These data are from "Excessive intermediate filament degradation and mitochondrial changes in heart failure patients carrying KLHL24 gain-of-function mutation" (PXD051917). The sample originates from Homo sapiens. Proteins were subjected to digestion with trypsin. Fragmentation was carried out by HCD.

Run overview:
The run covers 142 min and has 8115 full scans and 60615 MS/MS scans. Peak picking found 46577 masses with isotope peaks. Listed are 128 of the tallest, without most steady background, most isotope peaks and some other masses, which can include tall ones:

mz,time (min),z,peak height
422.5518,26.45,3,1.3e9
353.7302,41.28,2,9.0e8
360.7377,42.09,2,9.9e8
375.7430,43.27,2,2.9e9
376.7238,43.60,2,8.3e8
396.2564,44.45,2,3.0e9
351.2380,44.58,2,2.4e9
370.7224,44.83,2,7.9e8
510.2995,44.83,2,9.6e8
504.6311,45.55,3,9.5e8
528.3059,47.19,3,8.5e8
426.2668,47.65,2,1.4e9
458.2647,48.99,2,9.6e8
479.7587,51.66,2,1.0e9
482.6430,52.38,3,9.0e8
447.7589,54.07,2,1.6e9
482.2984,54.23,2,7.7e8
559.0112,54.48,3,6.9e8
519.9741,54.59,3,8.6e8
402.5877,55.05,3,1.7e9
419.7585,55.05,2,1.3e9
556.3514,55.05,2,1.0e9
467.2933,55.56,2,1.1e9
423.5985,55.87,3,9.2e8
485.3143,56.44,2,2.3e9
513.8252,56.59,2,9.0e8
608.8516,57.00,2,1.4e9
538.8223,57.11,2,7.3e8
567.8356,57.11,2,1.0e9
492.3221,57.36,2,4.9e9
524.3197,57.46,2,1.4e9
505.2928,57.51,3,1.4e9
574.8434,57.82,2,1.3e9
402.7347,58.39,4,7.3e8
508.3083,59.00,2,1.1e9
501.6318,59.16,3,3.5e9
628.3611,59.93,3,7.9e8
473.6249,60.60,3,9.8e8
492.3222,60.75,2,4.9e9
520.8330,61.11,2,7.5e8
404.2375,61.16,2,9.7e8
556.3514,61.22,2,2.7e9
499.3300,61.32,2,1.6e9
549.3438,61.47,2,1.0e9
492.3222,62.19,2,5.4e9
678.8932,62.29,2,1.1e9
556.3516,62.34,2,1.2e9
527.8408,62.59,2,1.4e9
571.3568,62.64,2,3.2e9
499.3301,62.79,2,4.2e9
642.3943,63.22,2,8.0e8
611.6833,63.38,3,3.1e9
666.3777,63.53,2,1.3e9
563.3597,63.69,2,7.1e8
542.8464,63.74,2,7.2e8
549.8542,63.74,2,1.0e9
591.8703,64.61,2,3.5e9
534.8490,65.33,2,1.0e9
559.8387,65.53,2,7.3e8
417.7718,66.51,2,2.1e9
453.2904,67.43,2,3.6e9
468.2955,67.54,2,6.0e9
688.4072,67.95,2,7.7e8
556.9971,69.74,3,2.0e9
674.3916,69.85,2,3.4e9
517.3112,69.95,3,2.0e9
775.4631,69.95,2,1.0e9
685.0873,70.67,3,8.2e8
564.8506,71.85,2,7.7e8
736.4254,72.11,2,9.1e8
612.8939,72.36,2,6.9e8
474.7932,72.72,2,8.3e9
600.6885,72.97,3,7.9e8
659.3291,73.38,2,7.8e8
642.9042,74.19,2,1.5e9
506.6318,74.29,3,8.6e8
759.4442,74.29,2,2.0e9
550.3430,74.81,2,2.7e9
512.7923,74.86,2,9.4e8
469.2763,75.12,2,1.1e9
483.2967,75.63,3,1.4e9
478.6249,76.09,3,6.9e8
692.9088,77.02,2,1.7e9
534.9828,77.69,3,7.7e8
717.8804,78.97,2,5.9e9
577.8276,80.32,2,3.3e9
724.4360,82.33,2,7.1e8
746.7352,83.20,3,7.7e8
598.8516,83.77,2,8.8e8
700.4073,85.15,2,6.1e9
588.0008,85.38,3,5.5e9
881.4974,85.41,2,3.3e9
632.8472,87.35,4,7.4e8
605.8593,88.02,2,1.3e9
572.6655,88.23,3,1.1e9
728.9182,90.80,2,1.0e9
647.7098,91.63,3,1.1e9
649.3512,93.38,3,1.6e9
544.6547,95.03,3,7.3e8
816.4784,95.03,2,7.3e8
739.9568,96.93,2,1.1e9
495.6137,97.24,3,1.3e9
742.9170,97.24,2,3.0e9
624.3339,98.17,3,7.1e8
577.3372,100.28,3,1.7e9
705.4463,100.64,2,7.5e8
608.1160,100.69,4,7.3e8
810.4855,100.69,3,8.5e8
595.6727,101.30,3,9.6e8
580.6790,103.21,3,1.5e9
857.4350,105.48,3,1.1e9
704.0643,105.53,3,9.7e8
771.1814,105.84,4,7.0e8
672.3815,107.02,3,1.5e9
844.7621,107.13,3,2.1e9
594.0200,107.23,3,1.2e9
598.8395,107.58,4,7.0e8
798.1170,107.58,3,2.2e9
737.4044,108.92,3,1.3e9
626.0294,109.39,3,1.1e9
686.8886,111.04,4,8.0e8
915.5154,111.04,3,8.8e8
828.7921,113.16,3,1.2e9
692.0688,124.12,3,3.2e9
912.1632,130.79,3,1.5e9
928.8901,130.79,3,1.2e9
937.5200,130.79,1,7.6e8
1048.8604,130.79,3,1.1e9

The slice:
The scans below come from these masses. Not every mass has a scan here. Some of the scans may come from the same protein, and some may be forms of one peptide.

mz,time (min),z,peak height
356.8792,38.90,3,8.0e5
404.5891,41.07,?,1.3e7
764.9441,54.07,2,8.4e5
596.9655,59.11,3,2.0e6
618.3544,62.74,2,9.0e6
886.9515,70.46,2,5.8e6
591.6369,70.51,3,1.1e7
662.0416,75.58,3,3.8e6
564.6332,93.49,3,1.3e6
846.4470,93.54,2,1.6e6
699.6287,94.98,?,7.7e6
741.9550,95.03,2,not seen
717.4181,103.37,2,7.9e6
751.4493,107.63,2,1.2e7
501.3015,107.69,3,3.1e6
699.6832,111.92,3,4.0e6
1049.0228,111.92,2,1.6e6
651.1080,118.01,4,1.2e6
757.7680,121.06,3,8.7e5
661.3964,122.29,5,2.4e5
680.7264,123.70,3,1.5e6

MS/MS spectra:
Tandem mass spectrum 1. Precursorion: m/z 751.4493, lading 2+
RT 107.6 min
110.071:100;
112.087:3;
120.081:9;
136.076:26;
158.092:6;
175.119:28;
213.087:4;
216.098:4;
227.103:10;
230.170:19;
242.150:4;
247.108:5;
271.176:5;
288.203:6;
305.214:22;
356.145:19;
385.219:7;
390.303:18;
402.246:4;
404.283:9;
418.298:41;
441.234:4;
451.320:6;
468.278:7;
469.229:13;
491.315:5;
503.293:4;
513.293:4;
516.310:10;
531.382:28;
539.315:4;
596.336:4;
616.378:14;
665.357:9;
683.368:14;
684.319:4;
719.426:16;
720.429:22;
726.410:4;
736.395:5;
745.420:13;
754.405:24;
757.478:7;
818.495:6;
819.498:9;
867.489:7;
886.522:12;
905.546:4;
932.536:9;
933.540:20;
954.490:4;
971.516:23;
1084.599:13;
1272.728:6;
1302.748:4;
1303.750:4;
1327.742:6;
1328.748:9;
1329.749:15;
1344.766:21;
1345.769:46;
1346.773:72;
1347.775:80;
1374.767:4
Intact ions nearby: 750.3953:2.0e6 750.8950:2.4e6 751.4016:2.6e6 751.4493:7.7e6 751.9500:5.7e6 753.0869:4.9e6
What it could be:
* (+304.21)-ILPEEITNLR	99%
Protein: Leucine-rich repeat-containing protein 40 (LRRC40, Q9H9A6)
Assignments: 175.12: y1 | 288.20: y2 | 402.25: y3 | 503.29: y4 | 616.38: y5 | 745.42: y6 | 971.52: y8 | 1084.60: y9 | 418.30: b1 | 531.38: b2 | 757.48: b4 | 886.52: b5 | 158.09: y1-NH3 | 271.18: y2-NH3 | 385.22: y3-NH3 | 954.49: y8-NH3 | 390.30: a1 | 356.15: PEE internal | 469.23: LPEE internal | 684.32: PEEITN internal | 112.09: Imm-R-NH3 | 305.21: whole tag

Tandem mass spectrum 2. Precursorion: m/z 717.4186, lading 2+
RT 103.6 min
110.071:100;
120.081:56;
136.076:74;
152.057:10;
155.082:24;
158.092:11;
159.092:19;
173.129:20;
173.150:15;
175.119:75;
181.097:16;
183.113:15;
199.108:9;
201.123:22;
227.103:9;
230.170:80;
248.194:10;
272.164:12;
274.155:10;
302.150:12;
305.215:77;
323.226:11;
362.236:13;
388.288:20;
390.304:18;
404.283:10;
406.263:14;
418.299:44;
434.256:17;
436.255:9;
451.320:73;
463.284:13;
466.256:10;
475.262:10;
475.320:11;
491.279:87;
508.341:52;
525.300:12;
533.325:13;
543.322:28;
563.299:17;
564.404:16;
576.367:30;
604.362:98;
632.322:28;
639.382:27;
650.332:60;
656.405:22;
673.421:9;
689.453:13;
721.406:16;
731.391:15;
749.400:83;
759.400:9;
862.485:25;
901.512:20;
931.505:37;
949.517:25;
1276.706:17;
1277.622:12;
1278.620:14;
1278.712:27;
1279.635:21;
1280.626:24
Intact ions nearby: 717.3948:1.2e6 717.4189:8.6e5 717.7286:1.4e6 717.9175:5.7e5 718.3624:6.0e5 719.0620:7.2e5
What it could be:
* (+304.21)-LDTVQGILDR	35%
Protein: Charged multivesicular body protein 7 (CHMP7, Q8WUX9), if the peptide is right
Assignments: 175.12: y1 | 901.51: y8 | 418.30: b1 | 533.33: b2 | 158.09: y1-NH3 | 390.30: a1 | 305.22: whole tag
Likely co-fragmented peptide: (+304.21)-EESVISLQASYMGK(+304.21) (3+, m/z 717.40): 451.32: y1 | 508.34: y2 | 563.30: b2 | 639.38: y3 | 650.33: b3 | 749.40: b4 | 862.49: b5 | 949.52: b6

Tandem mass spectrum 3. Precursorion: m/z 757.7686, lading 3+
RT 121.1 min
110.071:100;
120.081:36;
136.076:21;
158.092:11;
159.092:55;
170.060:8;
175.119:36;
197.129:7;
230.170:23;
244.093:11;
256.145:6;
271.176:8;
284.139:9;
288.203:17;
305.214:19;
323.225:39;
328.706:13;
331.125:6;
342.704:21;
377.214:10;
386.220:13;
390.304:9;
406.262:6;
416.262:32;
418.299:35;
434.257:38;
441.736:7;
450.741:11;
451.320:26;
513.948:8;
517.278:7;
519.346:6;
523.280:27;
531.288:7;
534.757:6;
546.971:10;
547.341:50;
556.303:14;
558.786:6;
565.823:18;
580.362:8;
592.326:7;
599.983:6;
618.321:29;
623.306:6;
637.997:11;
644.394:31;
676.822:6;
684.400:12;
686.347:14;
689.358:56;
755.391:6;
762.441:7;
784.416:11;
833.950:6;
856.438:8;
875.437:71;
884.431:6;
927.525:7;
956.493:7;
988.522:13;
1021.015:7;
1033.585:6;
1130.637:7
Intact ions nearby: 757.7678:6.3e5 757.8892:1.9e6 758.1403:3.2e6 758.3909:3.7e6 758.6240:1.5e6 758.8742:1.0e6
What it could be:
* (+304.21)-IPEPWITPPDLQEK(+304.21)	98%
Protein: Zinc finger protein RFP (TRIM27, P14373)
Assignments: 451.32: y1 | 580.36: y2 | 1033.59: y6 | 1130.64: y7 | 565.82: y7^2 | 418.30: b1 | 644.39: b3 | 927.53: b5 | 390.30: a1 | 159.09: Imm-W | 305.21: whole tag

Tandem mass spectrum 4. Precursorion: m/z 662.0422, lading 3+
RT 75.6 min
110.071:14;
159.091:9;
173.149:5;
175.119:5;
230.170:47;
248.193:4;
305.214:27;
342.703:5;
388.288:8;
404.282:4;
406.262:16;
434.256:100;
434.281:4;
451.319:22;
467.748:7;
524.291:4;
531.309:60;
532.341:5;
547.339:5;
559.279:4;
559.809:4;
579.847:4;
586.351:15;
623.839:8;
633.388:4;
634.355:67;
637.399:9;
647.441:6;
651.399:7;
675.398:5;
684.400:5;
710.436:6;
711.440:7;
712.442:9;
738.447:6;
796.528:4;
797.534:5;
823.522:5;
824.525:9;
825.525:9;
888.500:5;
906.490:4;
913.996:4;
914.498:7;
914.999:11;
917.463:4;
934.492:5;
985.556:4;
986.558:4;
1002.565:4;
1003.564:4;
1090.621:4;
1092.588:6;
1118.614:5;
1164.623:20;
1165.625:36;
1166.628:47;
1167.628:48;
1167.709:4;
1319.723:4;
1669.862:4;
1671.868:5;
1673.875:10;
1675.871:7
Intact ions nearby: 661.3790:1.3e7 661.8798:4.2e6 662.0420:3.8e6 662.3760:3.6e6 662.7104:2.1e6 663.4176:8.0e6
What it could be:
* (+304.21)-TRNEELAQTWK(+304.21)	90%
Protein: Nuclear protein localization protein 4 homolog (NPLOC4, Q8TAT6)
Assignments: 451.32: y1 | 637.40: y2 | 738.45: y3 | 406.26: b1 | 934.49: b5 | 467.75: b5^2 | 524.29: b6^2 | 1118.61: b7 | 559.81: b7^2 | 623.84: b8^2 | 917.46: b5-NH3 | 906.49: a5 | 1090.62: a7 | 159.09: Imm-W | 305.21: whole tag

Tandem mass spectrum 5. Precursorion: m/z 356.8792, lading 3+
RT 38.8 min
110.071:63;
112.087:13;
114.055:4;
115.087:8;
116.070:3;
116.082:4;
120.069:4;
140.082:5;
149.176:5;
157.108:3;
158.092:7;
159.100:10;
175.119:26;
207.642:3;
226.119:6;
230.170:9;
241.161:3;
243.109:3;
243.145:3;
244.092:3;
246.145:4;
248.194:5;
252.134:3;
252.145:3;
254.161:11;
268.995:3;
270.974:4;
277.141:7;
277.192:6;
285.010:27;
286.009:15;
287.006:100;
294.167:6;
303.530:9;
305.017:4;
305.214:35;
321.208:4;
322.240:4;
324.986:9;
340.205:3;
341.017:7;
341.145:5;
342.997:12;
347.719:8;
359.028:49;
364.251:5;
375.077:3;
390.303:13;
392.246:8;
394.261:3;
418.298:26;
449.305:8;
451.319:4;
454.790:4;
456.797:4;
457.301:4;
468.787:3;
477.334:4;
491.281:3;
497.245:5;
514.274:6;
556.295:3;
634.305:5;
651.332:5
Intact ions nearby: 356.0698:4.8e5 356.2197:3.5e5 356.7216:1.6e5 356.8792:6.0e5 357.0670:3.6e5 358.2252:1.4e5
What it could be:
* (+304.21)-LHPNAGR	30%
Protein: Ankyrin repeat domain-containing protein 60 (ANKRD60, Q9BZ19), if the peptide is right
Assignments: 175.12: y1 | 514.27: y5 | 651.33: y6 | 418.30: b1 | 157.11: y1-H2O | 158.09: y1-NH3 | 497.25: y5-NH3 | 634.31: y6-NH3 | 390.30: a1 | 243.11: NAG internal | 110.07: Imm-H | 112.09: Imm-R-NH3 | 305.21: whole tag

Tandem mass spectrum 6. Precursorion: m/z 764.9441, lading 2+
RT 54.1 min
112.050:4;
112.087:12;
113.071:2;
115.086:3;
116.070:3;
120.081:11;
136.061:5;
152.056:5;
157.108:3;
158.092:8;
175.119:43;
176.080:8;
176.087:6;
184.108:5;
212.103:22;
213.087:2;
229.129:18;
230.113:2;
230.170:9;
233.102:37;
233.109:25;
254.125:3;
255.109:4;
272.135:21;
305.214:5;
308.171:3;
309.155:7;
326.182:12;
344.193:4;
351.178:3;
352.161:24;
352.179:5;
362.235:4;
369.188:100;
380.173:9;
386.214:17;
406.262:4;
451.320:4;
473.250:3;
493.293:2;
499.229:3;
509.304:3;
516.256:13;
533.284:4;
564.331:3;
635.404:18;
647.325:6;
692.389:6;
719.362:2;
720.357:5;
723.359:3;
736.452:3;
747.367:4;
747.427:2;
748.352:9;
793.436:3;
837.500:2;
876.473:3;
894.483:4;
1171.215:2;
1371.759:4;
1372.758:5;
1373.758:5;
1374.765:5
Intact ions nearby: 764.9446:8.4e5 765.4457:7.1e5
What it could be:
* (+304.21)-TSAQTTPSK(+304.21)	90%
Protein: Centrosomal protein 43 (CEP43, O95684)
Assignments: 451.32: y1 | 635.40: y3 | 736.45: y4 | 837.50: y5 | 406.26: b1 | 493.29: b2 | 564.33: b3 | 692.39: b4 | 793.44: b5 | 894.48: b6 | 876.47: b6-H2O | 305.21: whole tag

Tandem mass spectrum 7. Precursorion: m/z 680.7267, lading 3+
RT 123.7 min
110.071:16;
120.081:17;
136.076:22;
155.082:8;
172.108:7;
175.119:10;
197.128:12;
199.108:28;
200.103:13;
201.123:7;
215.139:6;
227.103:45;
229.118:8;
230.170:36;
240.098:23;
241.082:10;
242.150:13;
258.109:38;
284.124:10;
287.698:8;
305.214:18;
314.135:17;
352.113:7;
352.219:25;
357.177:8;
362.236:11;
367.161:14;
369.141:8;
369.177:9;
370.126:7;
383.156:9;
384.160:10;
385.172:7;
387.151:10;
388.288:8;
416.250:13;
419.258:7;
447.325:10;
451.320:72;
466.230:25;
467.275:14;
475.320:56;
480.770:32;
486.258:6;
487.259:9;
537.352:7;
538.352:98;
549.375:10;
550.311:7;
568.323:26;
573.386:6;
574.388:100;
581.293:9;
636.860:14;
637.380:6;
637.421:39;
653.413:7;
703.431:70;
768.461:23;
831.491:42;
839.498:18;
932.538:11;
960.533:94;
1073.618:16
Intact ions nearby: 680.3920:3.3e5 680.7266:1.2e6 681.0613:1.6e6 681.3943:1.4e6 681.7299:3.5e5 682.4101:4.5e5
What it could be:
* (+304.21)-GIVEQEIQAMVSK(+304.21)	99%
Protein: Huntingtin (HTT, P42858)
Assignments: 451.32: y1 | 538.35: y2 | 637.42: y3 | 768.46: y4 | 839.50: y5 | 362.24: b1 | 475.32: b2 | 574.39: b3 | 703.43: b4 | 831.49: b5 | 960.53: b6 | 1073.62: b7 | 447.33: a2 | 932.54: a6 | 172.11: QA-CO internal | 200.10: QA internal | 201.12: VE-CO internal | 229.12: VE internal | 240.10: EQ-H2O internal | 242.15: IQ internal | 258.11: EQ internal | 357.18: VEQ internal | 369.14: EQE-H2O internal | 387.15: EQE internal | 305.21: whole tag

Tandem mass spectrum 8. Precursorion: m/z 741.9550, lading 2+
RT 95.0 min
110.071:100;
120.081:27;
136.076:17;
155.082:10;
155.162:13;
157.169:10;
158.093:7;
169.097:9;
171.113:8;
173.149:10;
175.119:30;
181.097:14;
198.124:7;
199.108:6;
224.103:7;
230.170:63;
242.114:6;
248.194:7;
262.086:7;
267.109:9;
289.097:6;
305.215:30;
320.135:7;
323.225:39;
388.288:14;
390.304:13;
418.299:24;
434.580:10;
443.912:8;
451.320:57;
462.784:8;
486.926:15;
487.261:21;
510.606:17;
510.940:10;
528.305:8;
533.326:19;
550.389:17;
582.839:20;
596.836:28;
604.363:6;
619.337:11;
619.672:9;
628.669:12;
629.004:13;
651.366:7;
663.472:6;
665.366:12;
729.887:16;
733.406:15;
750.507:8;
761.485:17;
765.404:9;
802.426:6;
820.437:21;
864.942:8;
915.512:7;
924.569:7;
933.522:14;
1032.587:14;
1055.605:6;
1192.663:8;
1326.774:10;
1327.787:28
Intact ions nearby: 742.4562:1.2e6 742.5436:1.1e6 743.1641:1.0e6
What it could be:
* (+304.21)-LDAESLVK(+304.21)	99%
Protein: Huntingtin (HTT, P42858)
Assignments: 451.32: y1 | 550.39: y2 | 663.47: y3 | 750.51: y4 | 418.30: b1 | 533.33: b2 | 604.36: b3 | 733.41: b4 | 820.44: b5 | 933.52: b6 | 1032.59: b7 | 802.43: b5-H2O | 915.51: b6-H2O | 390.30: a1 | 305.22: whole tag

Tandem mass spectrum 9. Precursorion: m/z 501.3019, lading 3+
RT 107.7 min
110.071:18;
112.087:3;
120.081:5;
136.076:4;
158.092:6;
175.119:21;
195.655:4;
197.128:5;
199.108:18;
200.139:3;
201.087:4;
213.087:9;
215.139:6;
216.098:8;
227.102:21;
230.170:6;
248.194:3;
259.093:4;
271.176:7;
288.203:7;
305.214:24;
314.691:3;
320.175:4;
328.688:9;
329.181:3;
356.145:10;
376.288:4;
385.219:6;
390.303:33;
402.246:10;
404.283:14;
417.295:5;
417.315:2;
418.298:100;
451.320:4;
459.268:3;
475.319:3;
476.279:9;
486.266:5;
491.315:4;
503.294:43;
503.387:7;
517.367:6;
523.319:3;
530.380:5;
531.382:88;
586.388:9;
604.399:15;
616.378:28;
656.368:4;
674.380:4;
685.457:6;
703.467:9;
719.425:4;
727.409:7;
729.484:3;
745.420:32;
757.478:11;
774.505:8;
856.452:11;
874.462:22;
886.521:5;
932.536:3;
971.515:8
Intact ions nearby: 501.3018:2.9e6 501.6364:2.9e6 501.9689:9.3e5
The same neutral mass as scan 1, at another charge and at about the same time. The peaks in common include that scan's b5, y1, y2, y3, y4, y5, y6 and y8.
What it could be:
* (+304.21)-ILPEEITNLR	99%
Protein: Leucine-rich repeat-containing protein 40 (LRRC40, Q9H9A6)
Assignments: 175.12: y1 | 288.20: y2 | 402.25: y3 | 503.29: y4 | 616.38: y5 | 745.42: y6 | 874.46: y7 | 971.52: y8 | 486.27: y8^2 | 418.30: b1 | 531.38: b2 | 757.48: b4 | 886.52: b5 | 158.09: y1-NH3 | 271.18: y2-NH3 | 385.22: y3-NH3 | 727.41: y6-H2O | 856.45: y7-H2O | 390.30: a1 | 503.39: a2 | 729.48: a4 | 197.13: IT-H2O internal | 199.11: PE-CO internal | 215.14: IT internal | 216.10: TN internal | 227.10: PE internal | 259.09: EE internal | 329.18: ITN internal | 356.15: PEE internal | 112.09: Imm-R-NH3 | 305.21: whole tag

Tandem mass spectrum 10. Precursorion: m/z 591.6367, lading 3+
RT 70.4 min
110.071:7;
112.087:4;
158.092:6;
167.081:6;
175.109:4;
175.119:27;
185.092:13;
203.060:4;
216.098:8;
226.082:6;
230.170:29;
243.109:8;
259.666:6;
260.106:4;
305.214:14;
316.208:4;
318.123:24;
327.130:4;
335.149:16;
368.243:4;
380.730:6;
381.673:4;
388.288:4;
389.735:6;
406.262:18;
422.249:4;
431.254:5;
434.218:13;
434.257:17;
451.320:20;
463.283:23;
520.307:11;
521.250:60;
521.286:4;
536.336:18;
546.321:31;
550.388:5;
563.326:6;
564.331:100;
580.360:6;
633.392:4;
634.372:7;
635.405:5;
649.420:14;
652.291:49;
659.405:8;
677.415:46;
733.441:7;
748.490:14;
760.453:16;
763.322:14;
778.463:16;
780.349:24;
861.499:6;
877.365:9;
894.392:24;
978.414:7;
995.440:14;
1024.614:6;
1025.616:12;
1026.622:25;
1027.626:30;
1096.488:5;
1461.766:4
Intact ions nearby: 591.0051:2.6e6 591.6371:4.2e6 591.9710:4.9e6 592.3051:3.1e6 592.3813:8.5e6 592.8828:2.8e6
What it could be:
* (+304.21)-TGTLTTNQMSVC(+57.02)R	99%
Protein: Sarcoplasmic/endoplasmic reticulum calcium ATPase 2 (ATP2A2, P16615) (or a close relative)
Assignments: 175.12: y1 | 335.15: y2 | 434.22: y3 | 521.25: y4 | 652.29: y5 | 780.35: y6 | 894.39: y7 | 995.44: y8 | 1096.49: y9 | 406.26: b1 | 463.28: b2 | 564.33: b3 | 677.42: b4 | 778.46: b5 | 158.09: y1-NH3 | 318.12: y2-NH3 | 763.32: y6-NH3 | 381.67: y6-H2O^2 | 877.37: y7-NH3 | 978.41: y8-NH3 | 546.32: b3-H2O | 659.41: b4-H2O | 760.45: b5-H2O | 861.50: b6-H2O | 536.34: a3 | 649.42: a4 | 216.10: TN internal | 243.11: NQ internal | 260.11: QM internal | 112.09: Imm-R-NH3 | 305.21: whole tag

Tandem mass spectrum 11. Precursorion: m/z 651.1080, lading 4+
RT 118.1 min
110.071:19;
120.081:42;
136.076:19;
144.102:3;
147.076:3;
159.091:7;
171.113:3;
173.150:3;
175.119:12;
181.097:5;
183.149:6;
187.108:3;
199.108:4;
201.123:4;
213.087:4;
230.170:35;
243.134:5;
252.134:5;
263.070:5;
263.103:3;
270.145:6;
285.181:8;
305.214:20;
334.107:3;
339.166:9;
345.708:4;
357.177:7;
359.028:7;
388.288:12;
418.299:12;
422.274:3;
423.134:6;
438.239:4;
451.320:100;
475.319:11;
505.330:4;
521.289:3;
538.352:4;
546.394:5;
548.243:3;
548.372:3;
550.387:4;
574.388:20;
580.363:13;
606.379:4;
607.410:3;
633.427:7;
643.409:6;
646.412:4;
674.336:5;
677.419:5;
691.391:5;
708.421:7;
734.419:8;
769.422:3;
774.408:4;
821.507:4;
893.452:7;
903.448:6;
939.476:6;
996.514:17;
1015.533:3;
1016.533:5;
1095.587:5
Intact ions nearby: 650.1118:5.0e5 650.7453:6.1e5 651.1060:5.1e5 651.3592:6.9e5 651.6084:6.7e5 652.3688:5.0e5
What it could be:
* (+304.21)-LGVC(+57.02)FDVPTASVTEIQEK(+304.21)	99%
Protein: Nucleolar RNA helicase 2 (DDX21, Q9NR30)
Assignments: 451.32: y1 | 580.36: y2 | 708.42: y3 | 821.51: y4 | 418.30: b1 | 475.32: b2 | 574.39: b3 | 734.42: b4 | 996.51: b6 | 1095.59: b7 | 691.39: y3-NH3 | 345.71: y3-H2O^2 | 546.39: a3 | 171.11: PT-CO internal | 181.10: PT-H2O internal | 187.11: SV internal | 199.11: PT internal | 201.12: VT internal | 243.13: EI internal | 252.13: PTA-H2O internal | 263.10: FD internal | 270.15: PTA internal | 357.18: PTAS internal | 423.13: C(+57.02)FD internal | 120.08: Imm-F | 305.21: whole tag

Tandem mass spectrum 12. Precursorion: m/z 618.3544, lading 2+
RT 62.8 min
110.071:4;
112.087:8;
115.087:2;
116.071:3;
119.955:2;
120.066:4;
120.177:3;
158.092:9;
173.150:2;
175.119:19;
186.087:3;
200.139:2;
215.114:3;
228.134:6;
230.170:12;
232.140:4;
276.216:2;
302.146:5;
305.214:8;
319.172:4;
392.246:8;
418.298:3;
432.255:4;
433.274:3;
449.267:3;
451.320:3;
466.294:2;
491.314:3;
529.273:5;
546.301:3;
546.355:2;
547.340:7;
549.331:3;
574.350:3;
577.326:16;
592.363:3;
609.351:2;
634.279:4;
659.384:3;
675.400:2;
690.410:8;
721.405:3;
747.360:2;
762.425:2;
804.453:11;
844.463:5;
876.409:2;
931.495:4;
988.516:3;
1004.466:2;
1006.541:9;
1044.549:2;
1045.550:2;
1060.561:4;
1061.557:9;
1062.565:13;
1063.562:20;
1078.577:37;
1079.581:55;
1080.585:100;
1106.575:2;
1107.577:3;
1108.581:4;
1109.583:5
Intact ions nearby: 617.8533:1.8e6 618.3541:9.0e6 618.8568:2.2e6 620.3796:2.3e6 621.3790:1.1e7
What it could be:
* (+304.21)-SGQLNLSGR	99%
Protein: Leucine-rich repeat-containing protein 40 (LRRC40, Q9H9A6)
Assignments: 175.12: y1 | 232.14: y2 | 319.17: y3 | 432.26: y4 | 546.30: y5 | 659.38: y6 | 844.46: y8 | 392.25: b1 | 449.27: b2 | 577.33: b3 | 690.41: b4 | 804.45: b5 | 158.09: y1-NH3 | 215.11: y2-NH3 | 302.15: y3-NH3 | 529.27: y5-NH3 | 549.33: a3 | 609.35: precursor-H2O^2 | 112.09: Imm-R-NH3 | 305.21: whole tag

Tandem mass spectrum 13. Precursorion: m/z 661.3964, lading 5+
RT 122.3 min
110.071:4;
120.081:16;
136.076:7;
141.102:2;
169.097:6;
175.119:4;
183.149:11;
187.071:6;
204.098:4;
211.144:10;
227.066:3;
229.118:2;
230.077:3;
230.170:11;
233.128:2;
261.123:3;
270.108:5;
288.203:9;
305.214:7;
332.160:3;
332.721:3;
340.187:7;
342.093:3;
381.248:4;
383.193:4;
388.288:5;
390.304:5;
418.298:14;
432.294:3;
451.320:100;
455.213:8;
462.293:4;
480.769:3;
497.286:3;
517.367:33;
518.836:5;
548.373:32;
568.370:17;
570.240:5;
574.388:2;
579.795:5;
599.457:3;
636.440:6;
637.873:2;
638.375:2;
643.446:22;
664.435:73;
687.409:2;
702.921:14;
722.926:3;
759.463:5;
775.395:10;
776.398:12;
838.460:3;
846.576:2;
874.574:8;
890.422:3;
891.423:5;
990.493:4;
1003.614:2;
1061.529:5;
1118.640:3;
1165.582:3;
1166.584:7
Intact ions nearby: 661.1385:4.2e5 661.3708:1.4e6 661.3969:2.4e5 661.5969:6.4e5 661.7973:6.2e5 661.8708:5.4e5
What it could be:
* (+304.21)-AK(+304.21)DIVPGDIVEIAVGDK(+304.21)VPADIR	90%
Protein: Sarcoplasmic/endoplasmic reticulum calcium ATPase 2 (ATP2A2, P16615)
Assignments: 175.12: y1 | 288.20: y2 | 637.87: y9^2 | 687.41: y10^2 | 722.93: y11^2 | 462.29: b3^2 | 518.84: b4^2 | 568.37: b5^2 | 702.92: b8^2 | 759.46: b9^2 | 305.21: whole tag | 638.38: y9^2 isotope

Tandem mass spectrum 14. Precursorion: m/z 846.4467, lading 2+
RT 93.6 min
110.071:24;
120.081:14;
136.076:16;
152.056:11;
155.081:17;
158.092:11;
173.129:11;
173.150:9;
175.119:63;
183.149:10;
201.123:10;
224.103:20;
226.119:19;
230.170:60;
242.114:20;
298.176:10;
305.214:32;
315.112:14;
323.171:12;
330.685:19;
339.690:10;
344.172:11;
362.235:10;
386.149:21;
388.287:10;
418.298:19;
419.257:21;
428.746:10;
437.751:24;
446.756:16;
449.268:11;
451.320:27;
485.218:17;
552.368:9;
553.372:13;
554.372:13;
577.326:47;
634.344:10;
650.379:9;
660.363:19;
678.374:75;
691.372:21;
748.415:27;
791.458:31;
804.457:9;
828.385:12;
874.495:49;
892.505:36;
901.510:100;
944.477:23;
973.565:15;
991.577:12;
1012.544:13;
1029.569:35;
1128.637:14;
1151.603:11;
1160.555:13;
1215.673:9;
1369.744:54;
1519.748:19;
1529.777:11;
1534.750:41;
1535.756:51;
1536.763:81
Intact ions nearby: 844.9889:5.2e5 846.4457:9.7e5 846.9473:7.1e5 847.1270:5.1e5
What it could be:
* (+304.21)-NLSEVPQC(+57.02)VWR	90%
Protein: Leucine-rich repeat-containing protein 40 (LRRC40, Q9H9A6)
Assignments: 175.12: y1 | 944.48: y7 | 1160.56: y9 | 419.26: b1 | 748.42: b4 | 158.09: y1-NH3 | 344.17: y2-NH3 | 828.39: y6-NH3 | 305.21: whole tag

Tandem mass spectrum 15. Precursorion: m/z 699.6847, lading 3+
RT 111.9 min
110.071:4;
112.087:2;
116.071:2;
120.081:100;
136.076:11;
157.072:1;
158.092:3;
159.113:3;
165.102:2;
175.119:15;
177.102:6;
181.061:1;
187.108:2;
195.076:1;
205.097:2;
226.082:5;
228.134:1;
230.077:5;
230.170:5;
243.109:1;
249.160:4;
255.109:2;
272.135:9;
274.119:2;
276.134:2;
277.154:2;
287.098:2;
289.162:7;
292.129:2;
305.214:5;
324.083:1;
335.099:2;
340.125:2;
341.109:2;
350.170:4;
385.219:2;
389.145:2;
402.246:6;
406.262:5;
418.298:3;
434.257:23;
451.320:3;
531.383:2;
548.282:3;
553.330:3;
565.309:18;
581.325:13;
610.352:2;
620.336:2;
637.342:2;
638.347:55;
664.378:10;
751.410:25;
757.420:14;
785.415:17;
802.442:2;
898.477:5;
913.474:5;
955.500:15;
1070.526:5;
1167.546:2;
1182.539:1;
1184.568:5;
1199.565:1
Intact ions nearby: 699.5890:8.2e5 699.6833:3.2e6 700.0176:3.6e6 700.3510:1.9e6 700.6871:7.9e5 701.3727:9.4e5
What it could be:
* (+304.21)-EFGFQNN(+0.98)GFSVYINR	98%
Protein: Nuclear protein localization protein 4 homolog (NPLOC4, Q8TAT6)
Assignments: 175.12: y1 | 289.16: y2 | 402.25: y3 | 565.31: y4 | 664.38: y5 | 751.41: y6 | 898.48: y7 | 955.50: y8 | 1070.53: y9 | 1184.57: y10 | 434.26: b1 | 581.33: b2 | 638.35: b3 | 785.42: b4 | 913.47: b5 | 1199.57: b8 | 158.09: y1-NH3 | 272.14: y2-NH3 | 385.22: y3-NH3 | 548.28: y4-NH3 | 1167.55: y10-NH3 | 620.34: b3-H2O | 1182.54: b8-NH3 | 406.26: a1 | 553.33: a2 | 610.35: a3 | 757.42: a4 | 159.11: SV-CO internal | 177.10: FG-CO internal | 187.11: SV internal | 205.10: FG internal | 228.13: IN internal | 230.08: NN(+0.98) internal | 243.11: QN internal | 249.16: YI-CO internal | 274.12: GFS-H2O internal | 276.13: FQ internal | 277.15: YI internal | 287.10: NN(+0.98)G internal | 292.13: GFS internal | 350.17: SVY internal | 112.09: Imm-R-NH3 | 120.08: Imm-F | 136.08: Imm-Y | 305.21: whole tag

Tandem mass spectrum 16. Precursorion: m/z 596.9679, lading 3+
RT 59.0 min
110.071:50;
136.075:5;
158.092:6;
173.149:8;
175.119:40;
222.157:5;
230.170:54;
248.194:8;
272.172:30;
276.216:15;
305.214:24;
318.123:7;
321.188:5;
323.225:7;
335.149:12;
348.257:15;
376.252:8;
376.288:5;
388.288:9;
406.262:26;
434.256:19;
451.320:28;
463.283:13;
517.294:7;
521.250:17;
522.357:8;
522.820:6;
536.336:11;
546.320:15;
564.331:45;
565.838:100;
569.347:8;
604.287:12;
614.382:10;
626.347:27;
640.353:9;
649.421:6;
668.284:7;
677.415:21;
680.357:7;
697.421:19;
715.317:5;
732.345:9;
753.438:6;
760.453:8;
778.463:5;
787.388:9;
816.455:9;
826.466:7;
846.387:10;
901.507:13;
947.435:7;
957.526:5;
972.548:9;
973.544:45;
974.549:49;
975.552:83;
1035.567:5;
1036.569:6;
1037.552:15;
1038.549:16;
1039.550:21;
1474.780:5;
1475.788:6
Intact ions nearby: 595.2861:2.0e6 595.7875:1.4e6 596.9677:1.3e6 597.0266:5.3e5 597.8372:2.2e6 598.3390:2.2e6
Against scan 10, the neutral mass is about 15.99 Da heavier. Shared peaks include scan 10's b1, b2, b3, b4, b5, y1, y2 and y4. Moved by the same mass: scan 10's y5 to 668.28.
What it could be:
* (+304.21)-TGTLTTNQM(+15.99)SVC(+57.02)R	99%
Protein: Sarcoplasmic/endoplasmic reticulum calcium ATPase 2 (ATP2A2, P16615) (or a close relative)
Assignments: 175.12: y1 | 335.15: y2 | 521.25: y4 | 668.28: y5 | 406.26: b1 | 463.28: b2 | 564.33: b3 | 677.42: b4 | 778.46: b5 | 158.09: y1-NH3 | 318.12: y2-NH3 | 732.35: y6-CH4SO | 846.39: y7-CH4SO | 947.44: y8-CH4SO | 604.29: y10-H2O^2 | 546.32: b3-H2O | 760.45: b5-H2O | 536.34: a3 | 649.42: a4 | 305.21: whole tag

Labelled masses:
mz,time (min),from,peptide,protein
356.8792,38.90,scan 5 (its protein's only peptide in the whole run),(+304.21)-LHPNAGR (only a guess),"ANKRD60, if the peptide is right (rests on one peptide)"
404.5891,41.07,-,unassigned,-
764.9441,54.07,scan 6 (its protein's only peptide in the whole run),(+304.21)-TSAQTTPSK(+304.21),CEP43 (rests on one peptide)
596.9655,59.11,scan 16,(+304.21)-TGTLTTNQM(+15.99)SVC(+57.02)R,ATP2A2 (or a close relative)
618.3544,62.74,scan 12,(+304.21)-SGQLNLSGR,LRRC40
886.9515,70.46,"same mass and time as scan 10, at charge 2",(+304.21)-TGTLTTNQMSVC(+57.02)R,ATP2A2 (or a close relative)
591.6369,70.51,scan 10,(+304.21)-TGTLTTNQMSVC(+57.02)R,ATP2A2 (or a close relative)
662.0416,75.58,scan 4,(+304.21)-TRNEELAQTWK(+304.21),NPLOC4
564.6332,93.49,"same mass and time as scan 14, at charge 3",(+304.21)-NLSEVPQC(+57.02)VWR,LRRC40
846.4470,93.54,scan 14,(+304.21)-NLSEVPQC(+57.02)VWR,LRRC40
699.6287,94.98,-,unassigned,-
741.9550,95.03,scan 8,(+304.21)-LDAESLVK(+304.21),HTT
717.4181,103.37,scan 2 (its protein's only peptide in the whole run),(+304.21)-LDTVQGILDR (only a guess),"CHMP7, if the peptide is right (rests on one peptide)"
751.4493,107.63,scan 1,(+304.21)-ILPEEITNLR,LRRC40
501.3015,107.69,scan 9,(+304.21)-ILPEEITNLR,LRRC40
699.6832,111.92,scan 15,(+304.21)-EFGFQNN(+0.98)GFSVYINR,NPLOC4
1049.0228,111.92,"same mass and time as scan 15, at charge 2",(+304.21)-EFGFQNN(+0.98)GFSVYINR,NPLOC4
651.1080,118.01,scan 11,(+304.21)-LGVC(+57.02)FDVPTASVTEIQEK(+304.21),DDX21
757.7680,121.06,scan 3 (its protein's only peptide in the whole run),(+304.21)-IPEPWITPPDLQEK(+304.21),TRIM27 (rests on one peptide)
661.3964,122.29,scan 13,(+304.21)-AK(+304.21)DIVPGDIVEIAVGDK(+304.21)VPADIR,ATP2A2
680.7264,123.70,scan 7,(+304.21)-GIVEQEIQAMVSK(+304.21),HTT

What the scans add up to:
- Scans 1, 9, 12 and 14: 3 peptides of Leucine-rich repeat-containing protein 40 (LRRC40, Q9H9A6). These scans cover residues 38-57 and 142-151 of its 602 residues.
- Scans 4 and 15: 2 peptides of Nuclear protein localization protein 4 homolog (NPLOC4, Q8TAT6). These scans cover residues 36-50 and 534-544 of its 608 residues.
- Scans 7 and 8: 2 peptides of Huntingtin (HTT, P42858). These scans cover residues 2552-2564 and 2894-2901 of its 3142 residues.
- Scans 10, 13 and 16: 2 peptides of Sarcoplasmic/endoplasmic reticulum calcium ATPase 2 (ATP2A2, P16615). These scans cover residues 142-164 and 353-365 of its 1042 residues. 1 of the peptides could also come from a close relative.